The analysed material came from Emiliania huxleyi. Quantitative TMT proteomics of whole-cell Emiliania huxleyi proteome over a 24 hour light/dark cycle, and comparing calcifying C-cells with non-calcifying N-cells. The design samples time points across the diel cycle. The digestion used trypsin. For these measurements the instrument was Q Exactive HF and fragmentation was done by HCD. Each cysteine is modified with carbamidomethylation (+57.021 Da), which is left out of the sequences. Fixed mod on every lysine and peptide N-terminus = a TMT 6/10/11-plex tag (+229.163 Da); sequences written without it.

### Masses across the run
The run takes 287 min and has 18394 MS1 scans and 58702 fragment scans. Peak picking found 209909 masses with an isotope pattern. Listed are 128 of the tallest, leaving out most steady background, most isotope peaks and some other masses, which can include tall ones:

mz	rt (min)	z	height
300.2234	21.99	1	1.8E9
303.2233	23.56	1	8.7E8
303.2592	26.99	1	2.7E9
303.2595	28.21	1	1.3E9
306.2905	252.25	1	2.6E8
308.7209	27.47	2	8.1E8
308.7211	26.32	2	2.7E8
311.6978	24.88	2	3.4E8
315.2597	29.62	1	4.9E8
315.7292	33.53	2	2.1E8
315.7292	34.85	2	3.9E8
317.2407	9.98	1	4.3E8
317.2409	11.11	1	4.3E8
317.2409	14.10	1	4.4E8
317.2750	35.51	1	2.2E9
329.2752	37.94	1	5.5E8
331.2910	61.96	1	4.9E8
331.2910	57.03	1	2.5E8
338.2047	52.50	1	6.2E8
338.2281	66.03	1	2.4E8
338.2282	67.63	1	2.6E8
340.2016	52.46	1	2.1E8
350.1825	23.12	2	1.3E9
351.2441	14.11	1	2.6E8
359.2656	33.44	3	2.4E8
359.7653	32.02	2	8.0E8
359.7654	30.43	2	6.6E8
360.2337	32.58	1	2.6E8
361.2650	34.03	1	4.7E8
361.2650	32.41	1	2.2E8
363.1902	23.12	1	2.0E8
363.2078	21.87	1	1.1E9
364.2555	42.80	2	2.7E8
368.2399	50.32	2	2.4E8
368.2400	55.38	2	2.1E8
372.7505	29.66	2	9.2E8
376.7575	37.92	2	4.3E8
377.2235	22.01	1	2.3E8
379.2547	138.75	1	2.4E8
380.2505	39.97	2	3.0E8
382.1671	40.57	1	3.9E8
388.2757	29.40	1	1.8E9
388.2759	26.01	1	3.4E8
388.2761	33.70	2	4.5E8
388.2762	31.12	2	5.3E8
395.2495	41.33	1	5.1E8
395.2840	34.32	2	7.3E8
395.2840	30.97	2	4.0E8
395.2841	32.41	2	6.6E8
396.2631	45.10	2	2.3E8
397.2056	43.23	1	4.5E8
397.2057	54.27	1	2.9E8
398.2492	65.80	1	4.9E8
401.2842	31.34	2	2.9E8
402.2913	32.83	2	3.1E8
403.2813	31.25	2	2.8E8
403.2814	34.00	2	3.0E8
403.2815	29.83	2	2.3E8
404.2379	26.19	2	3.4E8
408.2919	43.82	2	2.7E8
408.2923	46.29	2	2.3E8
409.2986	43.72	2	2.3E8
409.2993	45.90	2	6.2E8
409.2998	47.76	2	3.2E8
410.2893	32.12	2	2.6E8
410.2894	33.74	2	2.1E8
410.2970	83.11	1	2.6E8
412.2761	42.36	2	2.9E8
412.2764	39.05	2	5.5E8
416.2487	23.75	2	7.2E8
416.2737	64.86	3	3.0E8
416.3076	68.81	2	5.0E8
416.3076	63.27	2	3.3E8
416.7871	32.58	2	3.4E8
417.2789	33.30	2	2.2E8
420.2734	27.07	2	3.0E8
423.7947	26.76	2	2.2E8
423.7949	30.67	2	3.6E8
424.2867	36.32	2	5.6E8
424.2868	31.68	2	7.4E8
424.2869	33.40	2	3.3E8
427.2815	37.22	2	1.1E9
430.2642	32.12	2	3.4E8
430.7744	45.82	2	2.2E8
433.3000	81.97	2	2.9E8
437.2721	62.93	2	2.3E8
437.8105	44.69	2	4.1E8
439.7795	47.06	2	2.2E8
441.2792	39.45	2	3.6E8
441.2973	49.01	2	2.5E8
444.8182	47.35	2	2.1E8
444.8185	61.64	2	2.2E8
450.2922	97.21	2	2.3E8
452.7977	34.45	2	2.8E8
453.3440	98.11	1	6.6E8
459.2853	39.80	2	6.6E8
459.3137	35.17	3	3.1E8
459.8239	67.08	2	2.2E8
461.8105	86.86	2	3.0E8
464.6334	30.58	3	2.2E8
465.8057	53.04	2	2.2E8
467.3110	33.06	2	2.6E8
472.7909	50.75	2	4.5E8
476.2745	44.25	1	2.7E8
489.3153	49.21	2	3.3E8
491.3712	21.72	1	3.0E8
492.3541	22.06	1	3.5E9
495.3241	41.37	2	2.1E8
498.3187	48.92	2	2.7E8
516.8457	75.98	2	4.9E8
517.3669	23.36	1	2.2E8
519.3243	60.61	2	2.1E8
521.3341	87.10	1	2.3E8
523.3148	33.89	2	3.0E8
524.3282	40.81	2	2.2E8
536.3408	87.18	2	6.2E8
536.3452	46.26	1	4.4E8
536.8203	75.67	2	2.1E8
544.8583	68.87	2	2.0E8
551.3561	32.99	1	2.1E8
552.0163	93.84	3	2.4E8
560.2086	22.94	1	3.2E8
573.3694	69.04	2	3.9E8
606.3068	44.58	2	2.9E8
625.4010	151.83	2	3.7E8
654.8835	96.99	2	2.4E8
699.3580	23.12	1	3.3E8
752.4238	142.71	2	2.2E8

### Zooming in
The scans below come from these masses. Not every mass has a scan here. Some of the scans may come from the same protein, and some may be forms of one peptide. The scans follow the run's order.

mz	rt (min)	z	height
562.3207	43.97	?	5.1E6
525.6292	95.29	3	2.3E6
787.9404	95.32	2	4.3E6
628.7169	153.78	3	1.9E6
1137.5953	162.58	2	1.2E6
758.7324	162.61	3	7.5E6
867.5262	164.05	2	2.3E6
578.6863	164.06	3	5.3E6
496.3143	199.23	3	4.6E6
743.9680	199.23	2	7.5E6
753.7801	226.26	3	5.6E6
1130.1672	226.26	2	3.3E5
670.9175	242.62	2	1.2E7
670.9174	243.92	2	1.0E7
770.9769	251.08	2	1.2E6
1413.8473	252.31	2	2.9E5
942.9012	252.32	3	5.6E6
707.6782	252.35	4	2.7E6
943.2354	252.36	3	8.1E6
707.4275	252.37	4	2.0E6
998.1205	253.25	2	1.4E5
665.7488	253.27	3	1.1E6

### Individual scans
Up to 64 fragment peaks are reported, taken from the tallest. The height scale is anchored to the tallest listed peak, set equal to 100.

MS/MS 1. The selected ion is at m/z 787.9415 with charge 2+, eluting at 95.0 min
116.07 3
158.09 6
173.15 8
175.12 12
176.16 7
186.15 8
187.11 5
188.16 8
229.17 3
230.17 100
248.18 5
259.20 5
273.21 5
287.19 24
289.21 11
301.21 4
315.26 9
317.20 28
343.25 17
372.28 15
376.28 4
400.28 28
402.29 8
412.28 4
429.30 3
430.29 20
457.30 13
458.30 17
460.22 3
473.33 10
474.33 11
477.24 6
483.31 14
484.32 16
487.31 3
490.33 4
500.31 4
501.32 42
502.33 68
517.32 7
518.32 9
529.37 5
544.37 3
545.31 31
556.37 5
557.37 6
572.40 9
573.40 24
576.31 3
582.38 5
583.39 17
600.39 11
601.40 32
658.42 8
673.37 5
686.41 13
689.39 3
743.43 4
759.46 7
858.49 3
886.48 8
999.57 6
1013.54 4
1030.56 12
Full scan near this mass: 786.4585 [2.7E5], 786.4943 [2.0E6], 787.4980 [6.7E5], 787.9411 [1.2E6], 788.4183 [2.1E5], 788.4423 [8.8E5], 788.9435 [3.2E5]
Best candidate: SIDQNVLVGGSTR (99%)
Fragment assignments: {"158.09": "y1-NH3", "175.12": "y1", "230.17": "whole tag", "289.21": "a1", "317.20": "b1", "402.29": "a2", "412.28": "b2-H2O", "430.29": "b2", "460.22": "y5-NH3", "477.24": "y5", "517.32": "a3", "545.31": "b3", "576.31": "y6", "673.37": "b4", "689.39": "y7", "858.49": "a6", "886.48": "b6", "999.57": "b7", "1013.54": "y10-NH3", "1030.56": "y10"}

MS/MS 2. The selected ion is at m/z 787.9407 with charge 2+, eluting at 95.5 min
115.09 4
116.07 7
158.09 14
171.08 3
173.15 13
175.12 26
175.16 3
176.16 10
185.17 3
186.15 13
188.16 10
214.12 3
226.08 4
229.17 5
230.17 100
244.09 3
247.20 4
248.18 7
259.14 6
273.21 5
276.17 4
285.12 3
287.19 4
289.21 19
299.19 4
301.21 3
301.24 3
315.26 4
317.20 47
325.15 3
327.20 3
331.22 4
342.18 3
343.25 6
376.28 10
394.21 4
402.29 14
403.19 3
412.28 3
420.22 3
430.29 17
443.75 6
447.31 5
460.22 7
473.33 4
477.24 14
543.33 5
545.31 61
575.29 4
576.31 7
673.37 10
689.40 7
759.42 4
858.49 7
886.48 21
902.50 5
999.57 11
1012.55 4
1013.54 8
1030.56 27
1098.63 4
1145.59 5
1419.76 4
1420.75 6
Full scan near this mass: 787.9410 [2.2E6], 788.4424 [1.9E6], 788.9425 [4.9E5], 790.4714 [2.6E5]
The same precursor as scan 1. Recurring here: that scan's b4, b6, b7, y1, y5, y6, y7 and y10.
Best candidate: SIDQNVLVGGSTR (99%)
Fragment assignments: {"158.09": "y1-NH3", "175.12": "y1", "214.12": "internal NV", "230.17": "whole tag", "244.09": "internal DQ", "259.14": "y2-NH3", "276.17": "y2", "289.21": "a1", "317.20": "b1", "327.20": "internal NVL", "342.18": "internal QNV", "402.29": "a2", "403.19": "y4-NH3", "412.28": "b2-H2O", "420.22": "y4", "430.29": "b2", "460.22": "y5-NH3", "477.24": "y5", "545.31": "b3", "576.31": "y6", "673.37": "b4", "689.40": "y7", "858.49": "a6", "886.48": "b6", "902.50": "y9", "999.57": "b7", "1012.55": "y10-H2O", "1013.54": "y10-NH3", "1030.56": "y10", "1098.63": "b8", "1145.59": "y11"}

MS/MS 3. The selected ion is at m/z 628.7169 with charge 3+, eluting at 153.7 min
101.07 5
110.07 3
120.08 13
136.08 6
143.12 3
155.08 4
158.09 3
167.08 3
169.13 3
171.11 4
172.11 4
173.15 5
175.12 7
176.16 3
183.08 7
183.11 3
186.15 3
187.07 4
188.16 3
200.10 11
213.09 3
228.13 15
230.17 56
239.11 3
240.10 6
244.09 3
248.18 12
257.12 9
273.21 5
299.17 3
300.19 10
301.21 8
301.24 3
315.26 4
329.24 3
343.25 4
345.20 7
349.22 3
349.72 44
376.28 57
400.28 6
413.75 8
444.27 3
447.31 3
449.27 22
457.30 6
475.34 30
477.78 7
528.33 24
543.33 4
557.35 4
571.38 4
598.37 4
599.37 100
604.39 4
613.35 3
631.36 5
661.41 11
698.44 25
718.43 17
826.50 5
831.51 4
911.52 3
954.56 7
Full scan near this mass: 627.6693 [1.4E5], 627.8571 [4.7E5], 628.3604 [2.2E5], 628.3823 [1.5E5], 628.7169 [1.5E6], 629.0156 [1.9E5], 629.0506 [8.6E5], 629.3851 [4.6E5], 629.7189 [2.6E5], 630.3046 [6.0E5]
Best candidate: AVGAAVQAGVLGGEVK (99%)
Fragment assignments: {"101.07": "imm. Q", "143.12": "internal AV-CO", "171.11": "internal AV", "172.11": "internal QA-CO", "187.07": "internal GE", "200.10": "internal QA", "228.13": "internal VQ", "230.17": "whole tag", "244.09": "internal GGE", "257.12": "internal QAG", "273.21": "a1", "299.17": "internal AVQ", "301.21": "b1", "376.28": "y1", "400.28": "b2", "457.30": "b3", "475.34": "y2", "528.33": "b4", "571.38": "a5", "599.37": "b5", "604.39": "y3", "661.41": "y4", "698.44": "b6", "718.43": "y5", "826.50": "b7", "831.51": "y6", "954.56": "b9"}

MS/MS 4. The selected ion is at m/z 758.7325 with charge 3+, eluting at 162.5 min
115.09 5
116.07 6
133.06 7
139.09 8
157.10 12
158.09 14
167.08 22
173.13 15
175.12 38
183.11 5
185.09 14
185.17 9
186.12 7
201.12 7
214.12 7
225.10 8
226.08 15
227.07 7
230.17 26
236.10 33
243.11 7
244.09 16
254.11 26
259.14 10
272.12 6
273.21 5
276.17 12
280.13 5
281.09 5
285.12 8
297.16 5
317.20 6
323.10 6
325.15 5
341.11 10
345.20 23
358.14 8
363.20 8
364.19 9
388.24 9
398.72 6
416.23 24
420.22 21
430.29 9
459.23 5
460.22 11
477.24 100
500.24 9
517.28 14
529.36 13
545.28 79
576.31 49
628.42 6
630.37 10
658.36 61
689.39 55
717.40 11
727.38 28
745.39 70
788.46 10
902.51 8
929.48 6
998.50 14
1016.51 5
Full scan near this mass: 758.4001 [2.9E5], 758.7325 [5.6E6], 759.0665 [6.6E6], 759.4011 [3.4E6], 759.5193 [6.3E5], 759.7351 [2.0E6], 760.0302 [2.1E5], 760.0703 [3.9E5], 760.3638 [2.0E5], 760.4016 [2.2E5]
Relative to scan 1, this peptide measures about 699.31 Da heavier. Recurring here: that scan's y1, y5, y6 and y7. Shifted by that mass: that scan's b1 to 1016.51 (b8 here).
Best candidate: DAELSPSSIDQNVLVGGSTR (99%)
Fragment assignments: {"157.10": "internal VG", "158.09": "y1-NH3", "167.08": "internal SP-H2O", "173.13": "internal LS-CO", "175.12": "y1", "183.11": "internal LS-H2O", "185.09": "internal SP", "186.12": "internal NV-CO", "201.12": "internal LS", "214.12": "internal NV", "230.17": "whole tag", "243.11": "internal QN", "244.09": "internal DQ", "254.11": "internal SPS-H2O", "259.14": "y2-NH3", "272.12": "internal SPS", "276.17": "y2", "317.20": "a1", "345.20": "b1", "358.14": "internal DQN", "363.20": "y3", "388.24": "a2", "416.23": "b2", "420.22": "y4", "459.23": "y5-H2O", "460.22": "y5-NH3", "477.24": "y5", "500.24": "internal PSSID", "517.28": "a3", "545.28": "b3", "576.31": "y6", "630.37": "a4", "658.36": "b4", "689.39": "y7", "717.40": "a5", "727.38": "b5-H2O", "745.39": "b5", "788.46": "y8", "902.51": "y9", "929.48": "b7", "998.50": "b8-H2O", "1016.51": "b8"}

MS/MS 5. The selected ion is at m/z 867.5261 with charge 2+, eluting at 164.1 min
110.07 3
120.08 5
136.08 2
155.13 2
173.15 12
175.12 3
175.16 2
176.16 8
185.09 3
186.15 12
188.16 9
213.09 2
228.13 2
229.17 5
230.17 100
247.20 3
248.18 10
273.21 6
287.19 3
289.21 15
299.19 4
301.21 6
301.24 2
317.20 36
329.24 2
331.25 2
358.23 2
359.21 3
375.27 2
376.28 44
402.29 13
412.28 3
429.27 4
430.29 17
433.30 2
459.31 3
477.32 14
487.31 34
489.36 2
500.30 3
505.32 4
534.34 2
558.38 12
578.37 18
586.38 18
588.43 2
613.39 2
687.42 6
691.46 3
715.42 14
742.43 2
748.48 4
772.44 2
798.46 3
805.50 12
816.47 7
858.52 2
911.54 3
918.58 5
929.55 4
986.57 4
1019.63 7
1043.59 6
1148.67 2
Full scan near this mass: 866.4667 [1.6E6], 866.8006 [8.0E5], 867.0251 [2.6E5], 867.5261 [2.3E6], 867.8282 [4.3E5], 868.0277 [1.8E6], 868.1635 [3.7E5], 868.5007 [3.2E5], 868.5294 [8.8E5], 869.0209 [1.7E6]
Best candidate: SLGVETLGGITTK (99%)
Fragment assignments: {"228.13": "internal LGG", "230.17": "whole tag", "289.21": "a1", "317.20": "b1", "376.28": "y1", "402.29": "a2", "412.28": "b2-H2O", "430.29": "b2", "459.31": "a3", "477.32": "y2", "487.31": "b3", "558.38": "a4", "578.37": "y3", "586.38": "b4", "687.42": "a5", "691.46": "y4", "715.42": "b5", "748.48": "y5", "798.46": "b6-H2O", "805.50": "y6", "816.47": "b6", "858.52": "precursor-H2O²⁺", "911.54": "b7-H2O", "918.58": "y7", "929.55": "b7", "986.57": "b8", "1019.63": "y8", "1043.59": "b9", "1148.67": "y9"}

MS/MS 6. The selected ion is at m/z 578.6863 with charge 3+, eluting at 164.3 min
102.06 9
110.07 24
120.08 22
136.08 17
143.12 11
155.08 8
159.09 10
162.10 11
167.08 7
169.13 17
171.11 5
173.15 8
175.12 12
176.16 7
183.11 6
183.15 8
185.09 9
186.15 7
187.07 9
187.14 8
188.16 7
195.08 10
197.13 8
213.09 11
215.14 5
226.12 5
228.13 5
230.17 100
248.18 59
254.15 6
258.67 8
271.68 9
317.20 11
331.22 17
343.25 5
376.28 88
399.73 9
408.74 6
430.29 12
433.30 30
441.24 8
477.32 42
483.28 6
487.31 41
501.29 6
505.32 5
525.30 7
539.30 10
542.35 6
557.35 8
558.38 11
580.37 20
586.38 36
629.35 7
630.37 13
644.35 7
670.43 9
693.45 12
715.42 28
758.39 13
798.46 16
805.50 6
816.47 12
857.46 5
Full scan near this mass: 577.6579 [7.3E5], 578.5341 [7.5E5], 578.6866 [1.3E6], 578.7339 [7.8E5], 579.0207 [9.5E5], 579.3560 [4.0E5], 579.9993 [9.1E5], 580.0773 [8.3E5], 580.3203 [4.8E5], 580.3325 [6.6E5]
The same neutral mass as scan 5, at another charge and at about the same time. The peaks in common include that scan's b2, b3, b4, b5, b6, y1, y2 and y6.
Best candidate: SLGVETLGGITTK (99%)
Fragment assignments: {"102.06": "imm. E", "228.13": "internal LGG", "230.17": "whole tag", "317.20": "b1", "376.28": "y1", "430.29": "b2", "477.32": "y2", "487.31": "b3", "558.38": "a4", "586.38": "b4", "715.42": "b5", "798.46": "b6-H2O", "805.50": "y6", "816.47": "b6"}

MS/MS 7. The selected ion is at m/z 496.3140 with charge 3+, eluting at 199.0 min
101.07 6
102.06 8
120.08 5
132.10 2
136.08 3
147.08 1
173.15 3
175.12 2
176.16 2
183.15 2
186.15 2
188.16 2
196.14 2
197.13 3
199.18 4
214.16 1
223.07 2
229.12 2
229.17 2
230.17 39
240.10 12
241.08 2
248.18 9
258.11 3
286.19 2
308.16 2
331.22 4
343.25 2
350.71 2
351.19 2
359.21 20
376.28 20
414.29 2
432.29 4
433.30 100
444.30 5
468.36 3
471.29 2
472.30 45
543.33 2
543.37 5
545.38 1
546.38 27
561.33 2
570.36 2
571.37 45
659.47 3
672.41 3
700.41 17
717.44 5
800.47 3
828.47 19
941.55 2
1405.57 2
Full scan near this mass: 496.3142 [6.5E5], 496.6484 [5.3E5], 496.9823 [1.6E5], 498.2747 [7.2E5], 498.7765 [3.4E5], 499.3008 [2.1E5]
Best candidate: ELVEQLLGK (99%)
Fragment assignments: {"101.07": "imm. Q", "102.06": "imm. E", "229.12": "internal VE", "230.17": "whole tag", "240.10": "internal EQ-H2O", "258.11": "internal EQ", "331.22": "a1", "359.21": "b1", "376.28": "y1", "433.30": "y2", "444.30": "a2", "472.30": "b2", "543.37": "a3", "546.38": "y3", "571.37": "b3", "659.47": "y4", "672.41": "a4", "700.41": "b4", "800.47": "a5", "828.47": "b5", "941.55": "b6"}

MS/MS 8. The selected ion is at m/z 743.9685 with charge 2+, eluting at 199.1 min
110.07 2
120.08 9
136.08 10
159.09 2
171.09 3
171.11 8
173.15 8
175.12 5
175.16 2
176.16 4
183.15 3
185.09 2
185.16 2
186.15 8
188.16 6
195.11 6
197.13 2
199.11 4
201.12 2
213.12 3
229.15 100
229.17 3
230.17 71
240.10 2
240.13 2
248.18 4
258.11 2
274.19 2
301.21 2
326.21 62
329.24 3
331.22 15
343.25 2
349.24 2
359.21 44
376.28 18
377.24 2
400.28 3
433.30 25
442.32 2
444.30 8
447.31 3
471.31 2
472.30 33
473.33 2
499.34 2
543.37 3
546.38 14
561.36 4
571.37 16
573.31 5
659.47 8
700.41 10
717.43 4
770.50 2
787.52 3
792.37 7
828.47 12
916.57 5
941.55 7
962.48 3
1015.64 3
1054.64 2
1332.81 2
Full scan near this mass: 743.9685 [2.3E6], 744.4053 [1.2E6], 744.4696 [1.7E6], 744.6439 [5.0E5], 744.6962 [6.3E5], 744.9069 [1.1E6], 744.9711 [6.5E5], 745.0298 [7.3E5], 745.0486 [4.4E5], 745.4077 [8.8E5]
Same neutral mass as scan 7, at another charge and at about the same time. Recurring here: scan 7's b3, b4, b5, b6, y1, y2, y3 and y4.
Best candidate: ELVEQLLGK (99%)
Fragment assignments: {"230.17": "whole tag", "331.22": "a1", "359.21": "b1", "376.28": "y1", "433.30": "y2", "444.30": "a2", "472.30": "b2", "543.37": "a3", "546.38": "y3", "571.37": "b3", "659.47": "y4", "700.41": "b4", "770.50": "y5-NH3", "787.52": "y5", "828.47": "b5", "916.57": "y6", "941.55": "b6", "1015.64": "y7", "1054.64": "b7"}

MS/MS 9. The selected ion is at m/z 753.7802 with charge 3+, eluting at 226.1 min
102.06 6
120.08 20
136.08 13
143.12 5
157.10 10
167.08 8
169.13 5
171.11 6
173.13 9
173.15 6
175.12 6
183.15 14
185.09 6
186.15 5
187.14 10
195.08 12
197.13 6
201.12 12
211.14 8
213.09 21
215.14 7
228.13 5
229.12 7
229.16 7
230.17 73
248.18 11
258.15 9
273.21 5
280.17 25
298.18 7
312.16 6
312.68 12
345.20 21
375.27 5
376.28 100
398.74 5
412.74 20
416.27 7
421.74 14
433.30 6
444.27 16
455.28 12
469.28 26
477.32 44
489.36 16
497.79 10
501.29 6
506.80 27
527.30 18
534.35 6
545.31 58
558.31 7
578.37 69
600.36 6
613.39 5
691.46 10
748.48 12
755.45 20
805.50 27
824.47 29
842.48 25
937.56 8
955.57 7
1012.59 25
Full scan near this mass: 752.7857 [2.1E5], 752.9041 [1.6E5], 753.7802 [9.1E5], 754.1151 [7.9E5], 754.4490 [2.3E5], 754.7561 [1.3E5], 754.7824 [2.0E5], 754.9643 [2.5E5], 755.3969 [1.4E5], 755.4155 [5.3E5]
Against scan 5, the neutral mass is about 525.28 Da heavier. Shared peaks include that scan's y1, y2, y3, y4, y5 and y6. Shifted by that mass: that scan's b1 to 842.48 (b6 here), b2 to 955.57 (b7 here), b3 to 1012.59 (b8 here).
Best candidate: DVTPLSLGVETLGGITTK (99%)
Fragment assignments: {"102.06": "imm. E", "143.12": "internal LG-CO", "157.10": "internal GV", "171.11": "internal LG", "173.13": "internal VT-CO", "183.15": "internal PL-CO", "187.14": "internal TL-CO", "197.13": "internal TL-H2O", "201.12": "internal VT", "211.14": "internal PL", "215.14": "internal TL", "228.13": "internal LGG", "229.12": "internal VE", "230.17": "whole tag", "258.15": "internal SLG", "280.17": "internal VTP-H2O", "298.18": "internal VTP", "345.20": "b1", "376.28": "y1", "416.27": "a2", "444.27": "b2", "477.32": "y2", "527.30": "b3-H2O", "545.31": "b3", "578.37": "y3", "691.46": "y4", "748.48": "y5", "755.45": "b5", "805.50": "y6", "824.47": "b6-H2O", "842.48": "b6", "937.56": "b7-H2O", "955.57": "b7", "1012.59": "b8"}

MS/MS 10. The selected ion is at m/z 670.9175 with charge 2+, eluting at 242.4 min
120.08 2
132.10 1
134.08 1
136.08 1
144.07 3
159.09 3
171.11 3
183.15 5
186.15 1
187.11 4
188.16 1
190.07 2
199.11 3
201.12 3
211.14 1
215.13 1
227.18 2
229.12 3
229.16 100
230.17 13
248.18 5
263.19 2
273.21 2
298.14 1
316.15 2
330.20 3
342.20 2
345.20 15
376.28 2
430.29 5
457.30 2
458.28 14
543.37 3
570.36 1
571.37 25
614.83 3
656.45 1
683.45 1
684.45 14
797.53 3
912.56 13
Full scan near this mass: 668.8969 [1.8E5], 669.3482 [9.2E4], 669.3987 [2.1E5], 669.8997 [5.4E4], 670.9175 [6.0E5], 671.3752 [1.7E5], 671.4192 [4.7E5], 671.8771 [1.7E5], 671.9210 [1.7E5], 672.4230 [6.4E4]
Best candidate: DILLLDVTPL (50%) or DLLLLDVTPL (50%)
Leucine and isoleucine cannot be told apart here.
Fragment assignments for the first candidate: {"132.10": "y1", "171.11": "internal TP-CO", "199.11": "internal TP", "201.12": "internal VT", "211.14": "y2-H2O", "227.18": "internal IL", "229.12": "internal LD", "229.16": "y2", "230.17": "whole tag", "298.14": "internal DVT-H2O", "316.15": "internal DVT", "330.20": "y3", "342.20": "internal LLD", "345.20": "b1", "430.29": "a2", "458.28": "b2", "543.37": "a3", "571.37": "b3", "656.45": "a4", "684.45": "b4", "797.53": "b5", "912.56": "b6"}

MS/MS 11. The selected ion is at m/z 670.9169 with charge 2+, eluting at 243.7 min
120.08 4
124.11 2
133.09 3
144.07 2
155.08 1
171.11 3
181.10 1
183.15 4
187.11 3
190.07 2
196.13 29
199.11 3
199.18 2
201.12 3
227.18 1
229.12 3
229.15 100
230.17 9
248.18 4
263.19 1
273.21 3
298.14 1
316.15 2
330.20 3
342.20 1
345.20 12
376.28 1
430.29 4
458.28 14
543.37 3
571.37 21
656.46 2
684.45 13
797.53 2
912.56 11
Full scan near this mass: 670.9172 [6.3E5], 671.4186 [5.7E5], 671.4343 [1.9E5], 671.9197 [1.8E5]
Best candidate: DILLLDVTPL (50%) or DLLLLDVTPL (50%)
Leucine and isoleucine cannot be told apart here.
Fragment assignments for the first candidate: {"171.11": "internal TP-CO", "181.10": "internal TP-H2O", "199.11": "internal TP", "199.18": "internal IL-CO", "201.12": "internal VT", "227.18": "internal IL", "229.12": "internal LD", "229.15": "y2", "230.17": "whole tag", "298.14": "internal DVT-H2O", "316.15": "internal DVT", "330.20": "y3", "342.20": "internal LLD", "345.20": "b1", "430.29": "a2", "458.28": "b2", "543.37": "a3", "571.37": "b3", "656.46": "a4", "684.45": "b4", "797.53": "b5", "912.56": "b6"}

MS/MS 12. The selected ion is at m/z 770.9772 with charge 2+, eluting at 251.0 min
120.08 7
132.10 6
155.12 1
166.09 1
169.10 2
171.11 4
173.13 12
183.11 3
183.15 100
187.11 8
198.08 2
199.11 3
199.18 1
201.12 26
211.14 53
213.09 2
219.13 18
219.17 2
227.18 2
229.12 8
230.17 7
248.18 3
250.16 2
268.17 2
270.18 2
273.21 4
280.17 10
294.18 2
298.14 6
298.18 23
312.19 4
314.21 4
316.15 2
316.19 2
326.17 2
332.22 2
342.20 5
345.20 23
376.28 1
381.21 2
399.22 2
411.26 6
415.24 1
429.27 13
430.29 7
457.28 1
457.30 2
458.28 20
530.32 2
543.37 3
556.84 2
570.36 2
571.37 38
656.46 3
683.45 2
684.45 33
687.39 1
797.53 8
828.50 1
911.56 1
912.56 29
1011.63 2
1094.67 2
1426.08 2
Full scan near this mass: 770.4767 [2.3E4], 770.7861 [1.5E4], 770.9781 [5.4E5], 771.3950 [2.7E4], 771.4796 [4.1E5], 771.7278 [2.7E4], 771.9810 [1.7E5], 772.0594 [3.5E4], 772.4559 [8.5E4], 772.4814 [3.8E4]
Best candidate: DILLLDVTPLSL (50%) or DLLLLDVTPLSL (50%)
Leucine and isoleucine cannot be told apart here.
Fragment assignments for the first candidate: {"132.10": "y1", "171.11": "internal TP-CO", "183.15": "internal PL-CO", "199.11": "internal TP", "199.18": "internal IL-CO", "201.12": "y2-H2O", "211.14": "internal PL", "219.13": "y2", "227.18": "internal IL", "229.12": "internal LD", "230.17": "whole tag", "280.17": "internal VTP-H2O", "294.18": "internal TPL-H2O", "298.14": "internal DVT-H2O", "298.18": "internal VTP", "312.19": "internal TPL", "314.21": "y3-H2O", "316.15": "internal DVT", "332.22": "y3", "342.20": "internal LLD", "345.20": "b1", "399.22": "internal TPLS", "411.26": "y4-H2O", "429.27": "y4", "430.29": "a2", "458.28": "b2", "530.32": "y5", "543.37": "a3", "571.37": "b3", "656.46": "a4", "684.45": "b4", "797.53": "b5", "912.56": "b6", "1011.63": "b7", "1094.67": "b8-H2O"}

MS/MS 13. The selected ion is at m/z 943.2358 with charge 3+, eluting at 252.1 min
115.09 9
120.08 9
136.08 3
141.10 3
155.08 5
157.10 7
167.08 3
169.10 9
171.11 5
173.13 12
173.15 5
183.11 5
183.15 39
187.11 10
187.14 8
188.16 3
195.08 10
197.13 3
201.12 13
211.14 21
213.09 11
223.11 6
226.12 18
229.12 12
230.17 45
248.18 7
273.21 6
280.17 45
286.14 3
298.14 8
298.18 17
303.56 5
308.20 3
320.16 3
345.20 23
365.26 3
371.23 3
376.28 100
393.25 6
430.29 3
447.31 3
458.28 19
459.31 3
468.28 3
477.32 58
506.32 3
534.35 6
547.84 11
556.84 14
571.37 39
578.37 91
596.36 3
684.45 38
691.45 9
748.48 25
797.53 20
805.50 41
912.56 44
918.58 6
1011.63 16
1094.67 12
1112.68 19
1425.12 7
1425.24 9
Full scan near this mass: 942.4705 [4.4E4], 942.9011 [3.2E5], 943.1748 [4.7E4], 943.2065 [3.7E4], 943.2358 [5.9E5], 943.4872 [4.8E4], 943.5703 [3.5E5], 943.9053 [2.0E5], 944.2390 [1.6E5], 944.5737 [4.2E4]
Best candidate: DILLLDVTPLSLGVETLGGITTK as its M+1 isotope (99%)
Fragment assignments: {"157.10": "internal GV", "171.11": "internal LG", "173.13": "internal VT-CO", "183.11": "internal VT-H2O", "183.15": "internal PL-CO", "201.12": "internal VT", "211.14": "internal PL", "229.12": "internal LD", "230.17": "whole tag", "280.17": "internal VTP-H2O", "286.14": "internal GVE", "298.18": "internal VTP", "345.20": "b1", "371.23": "internal LSLG", "376.28": "y1", "430.29": "a2", "458.28": "b2", "459.31": "y2-H2O", "468.28": "internal PLSLG", "477.32": "y2", "571.37": "b3", "578.37": "y3", "684.45": "b4", "691.45": "y4", "748.48": "y5", "797.53": "b5", "805.50": "y6", "912.56": "b6", "918.58": "y7", "1011.63": "b7", "1094.67": "b8-H2O", "1112.68": "b8"}

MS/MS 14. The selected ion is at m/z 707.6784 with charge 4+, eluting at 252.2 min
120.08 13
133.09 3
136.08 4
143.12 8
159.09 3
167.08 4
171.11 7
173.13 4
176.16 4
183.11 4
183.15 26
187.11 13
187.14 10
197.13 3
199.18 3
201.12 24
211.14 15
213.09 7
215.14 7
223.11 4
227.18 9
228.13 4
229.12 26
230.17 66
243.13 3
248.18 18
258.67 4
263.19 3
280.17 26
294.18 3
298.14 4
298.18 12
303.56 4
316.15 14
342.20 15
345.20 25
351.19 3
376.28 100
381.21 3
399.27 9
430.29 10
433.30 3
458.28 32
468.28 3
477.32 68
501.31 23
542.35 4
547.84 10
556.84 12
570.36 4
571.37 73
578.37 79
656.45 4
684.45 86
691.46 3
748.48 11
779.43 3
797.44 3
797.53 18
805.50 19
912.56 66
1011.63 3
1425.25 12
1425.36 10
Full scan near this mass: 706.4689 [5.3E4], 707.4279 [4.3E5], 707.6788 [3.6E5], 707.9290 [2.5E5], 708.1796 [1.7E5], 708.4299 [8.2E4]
Best candidate: DILLLDVTPLSLGVETLGGITTK as its M+1 isotope (99%)
Fragment assignments: {"143.12": "internal LG-CO", "171.11": "internal LG", "173.13": "internal VT-CO", "183.11": "internal VT-H2O", "183.15": "internal PL-CO", "187.14": "internal TL-CO", "197.13": "internal TL-H2O", "199.18": "internal IL-CO", "201.12": "internal VT", "211.14": "internal PL", "215.14": "internal TL", "227.18": "internal IL", "228.13": "internal LGG", "229.12": "internal LD", "230.17": "whole tag", "280.17": "internal VTP-H2O", "298.14": "internal DVT-H2O", "298.18": "internal VTP", "316.15": "internal DVT", "342.20": "internal LLD", "345.20": "b1", "376.28": "y1", "430.29": "a2", "458.28": "b2", "468.28": "internal PLSLG", "477.32": "y2", "571.37": "b3", "578.37": "y3", "656.45": "a4", "684.45": "b4", "691.46": "y4", "748.48": "y5", "797.53": "b5", "805.50": "y6", "912.56": "b6", "1011.63": "b7"}

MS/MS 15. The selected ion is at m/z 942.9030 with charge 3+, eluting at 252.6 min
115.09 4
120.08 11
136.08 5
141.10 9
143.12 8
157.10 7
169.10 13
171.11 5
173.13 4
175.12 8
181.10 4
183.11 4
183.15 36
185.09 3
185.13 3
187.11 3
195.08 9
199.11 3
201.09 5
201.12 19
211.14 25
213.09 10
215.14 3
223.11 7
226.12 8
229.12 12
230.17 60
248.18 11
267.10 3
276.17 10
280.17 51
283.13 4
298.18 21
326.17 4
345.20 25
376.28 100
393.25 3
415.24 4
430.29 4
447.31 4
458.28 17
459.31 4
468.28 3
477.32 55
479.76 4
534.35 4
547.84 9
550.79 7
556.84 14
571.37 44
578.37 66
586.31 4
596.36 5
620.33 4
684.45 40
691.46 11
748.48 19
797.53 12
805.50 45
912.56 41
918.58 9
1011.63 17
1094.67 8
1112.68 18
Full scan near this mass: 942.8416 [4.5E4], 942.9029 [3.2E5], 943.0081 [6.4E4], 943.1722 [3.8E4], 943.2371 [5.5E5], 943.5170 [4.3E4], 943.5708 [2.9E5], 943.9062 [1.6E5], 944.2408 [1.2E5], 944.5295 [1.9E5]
Relative to scan 9, this peptide measures about 567.37 Da heavier. Shared peaks include scan 9's b1, y1, y2, y3, y4, y5 and y6. Shifted by that mass: that scan's b2 to 1011.63 (b7 here), b3 to 1112.68 (b8 here).
Best candidate: DILLLDVTPLSLGVETLGGITTK (99%)
Fragment assignments: {"143.12": "internal LG-CO", "157.10": "internal GV", "171.11": "internal LG", "173.13": "internal VT-CO", "181.10": "internal TP-H2O", "183.11": "internal VT-H2O", "183.15": "internal PL-CO", "199.11": "internal TP", "201.12": "internal VT", "211.14": "internal PL", "215.14": "internal TL", "229.12": "internal LD", "230.17": "whole tag", "280.17": "internal VTP-H2O", "298.18": "internal VTP", "345.20": "b1", "376.28": "y1", "430.29": "a2", "458.28": "b2", "459.31": "y2-H2O", "468.28": "internal PLSLG", "477.32": "y2", "571.37": "b3", "578.37": "y3", "684.45": "b4", "691.46": "y4", "748.48": "y5", "797.53": "b5", "805.50": "y6", "912.56": "b6", "918.58": "y7", "1011.63": "b7", "1094.67": "b8-H2O", "1112.68": "b8"}

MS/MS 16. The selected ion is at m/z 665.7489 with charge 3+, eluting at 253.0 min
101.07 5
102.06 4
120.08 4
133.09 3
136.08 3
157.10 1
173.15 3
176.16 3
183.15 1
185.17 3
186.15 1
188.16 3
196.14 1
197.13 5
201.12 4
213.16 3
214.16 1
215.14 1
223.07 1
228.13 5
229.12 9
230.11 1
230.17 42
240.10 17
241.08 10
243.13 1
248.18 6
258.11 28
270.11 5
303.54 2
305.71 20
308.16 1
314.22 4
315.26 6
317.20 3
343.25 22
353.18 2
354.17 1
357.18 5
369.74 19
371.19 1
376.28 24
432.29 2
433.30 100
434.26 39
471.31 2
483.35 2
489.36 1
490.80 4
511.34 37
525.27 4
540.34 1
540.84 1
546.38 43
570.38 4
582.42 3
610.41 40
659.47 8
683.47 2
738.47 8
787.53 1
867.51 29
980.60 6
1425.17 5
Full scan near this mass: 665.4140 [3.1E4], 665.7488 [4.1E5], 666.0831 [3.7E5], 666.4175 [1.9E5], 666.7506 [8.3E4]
Against scan 8, the neutral mass is about 508.30 Da heavier. The peaks in common include that scan's y1, y2, y3, y4 and y5. Shifted by that mass: that scan's b1 to 867.51 (b6 here), b2 to 980.60 (b7 here).
Best candidate: IPAVQELVEQLLGK (99%)
Fragment assignments: {"101.07": "imm. Q", "102.06": "imm. E", "185.17": "internal LV-CO", "201.12": "internal VE-CO", "213.16": "internal LV", "215.14": "internal EL-CO", "228.13": "internal VQ", "229.12": "internal VE", "230.11": "internal QE-CO", "230.17": "whole tag", "240.10": "internal QE-H2O", "243.13": "internal EL", "258.11": "internal QE", "315.26": "a1", "343.25": "b1", "353.18": "internal QEL-H2O", "357.18": "internal VQE", "371.19": "internal QEL", "376.28": "y1", "433.30": "y2", "483.35": "a3", "511.34": "b3", "525.27": "internal PAVQE", "546.38": "y3", "582.42": "a4", "610.41": "b4", "659.47": "y4", "738.47": "b5", "787.53": "y5", "867.51": "b6", "980.60": "b7"}

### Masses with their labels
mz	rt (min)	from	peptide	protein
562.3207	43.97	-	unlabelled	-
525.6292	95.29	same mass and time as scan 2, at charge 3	SIDQNVLVGGSTR	dnaK
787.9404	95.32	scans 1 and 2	SIDQNVLVGGSTR	dnaK
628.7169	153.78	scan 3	AVGAAVQAGVLGGEVK	dnaK
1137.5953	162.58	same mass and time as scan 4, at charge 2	DAELSPSSIDQNVLVGGSTR	dnaK
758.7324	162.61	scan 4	DAELSPSSIDQNVLVGGSTR	dnaK
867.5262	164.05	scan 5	SLGVETLGGITTK	dnaK
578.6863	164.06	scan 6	SLGVETLGGITTK	dnaK
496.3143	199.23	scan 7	ELVEQLLGK	dnaK
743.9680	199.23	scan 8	ELVEQLLGK	dnaK
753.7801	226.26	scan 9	DVTPLSLGVETLGGITTK	dnaK
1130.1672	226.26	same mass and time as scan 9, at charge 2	DVTPLSLGVETLGGITTK	dnaK
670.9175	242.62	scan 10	DILLLDVTPL (I or L uncertain)	dnaK
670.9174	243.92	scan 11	DILLLDVTPL (I or L uncertain)	dnaK
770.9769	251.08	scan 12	DILLLDVTPLSL (I or L uncertain)	dnaK
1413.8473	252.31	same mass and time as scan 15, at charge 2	DILLLDVTPLSLGVETLGGITTK	dnaK
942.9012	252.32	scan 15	DILLLDVTPLSLGVETLGGITTK	dnaK
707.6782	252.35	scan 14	DILLLDVTPLSLGVETLGGITTK as its M+1 isotope	dnaK
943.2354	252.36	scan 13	DILLLDVTPLSLGVETLGGITTK as its M+1 isotope	dnaK
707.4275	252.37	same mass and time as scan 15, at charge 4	DILLLDVTPLSLGVETLGGITTK	dnaK
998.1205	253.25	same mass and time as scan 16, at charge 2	IPAVQELVEQLLGK	dnaK
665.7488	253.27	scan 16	IPAVQELVEQLLGK	dnaK

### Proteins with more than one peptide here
- Scans 1, 2, 3, 4, 5, 6, 7, 8, 9, 10, 11, 12, 13, 14, 15 and 16: 10 peptides of Chaperone protein dnaK (dnaK, Q4G366). These scans cover residues 320-353 and 366-404 of its 623 residues.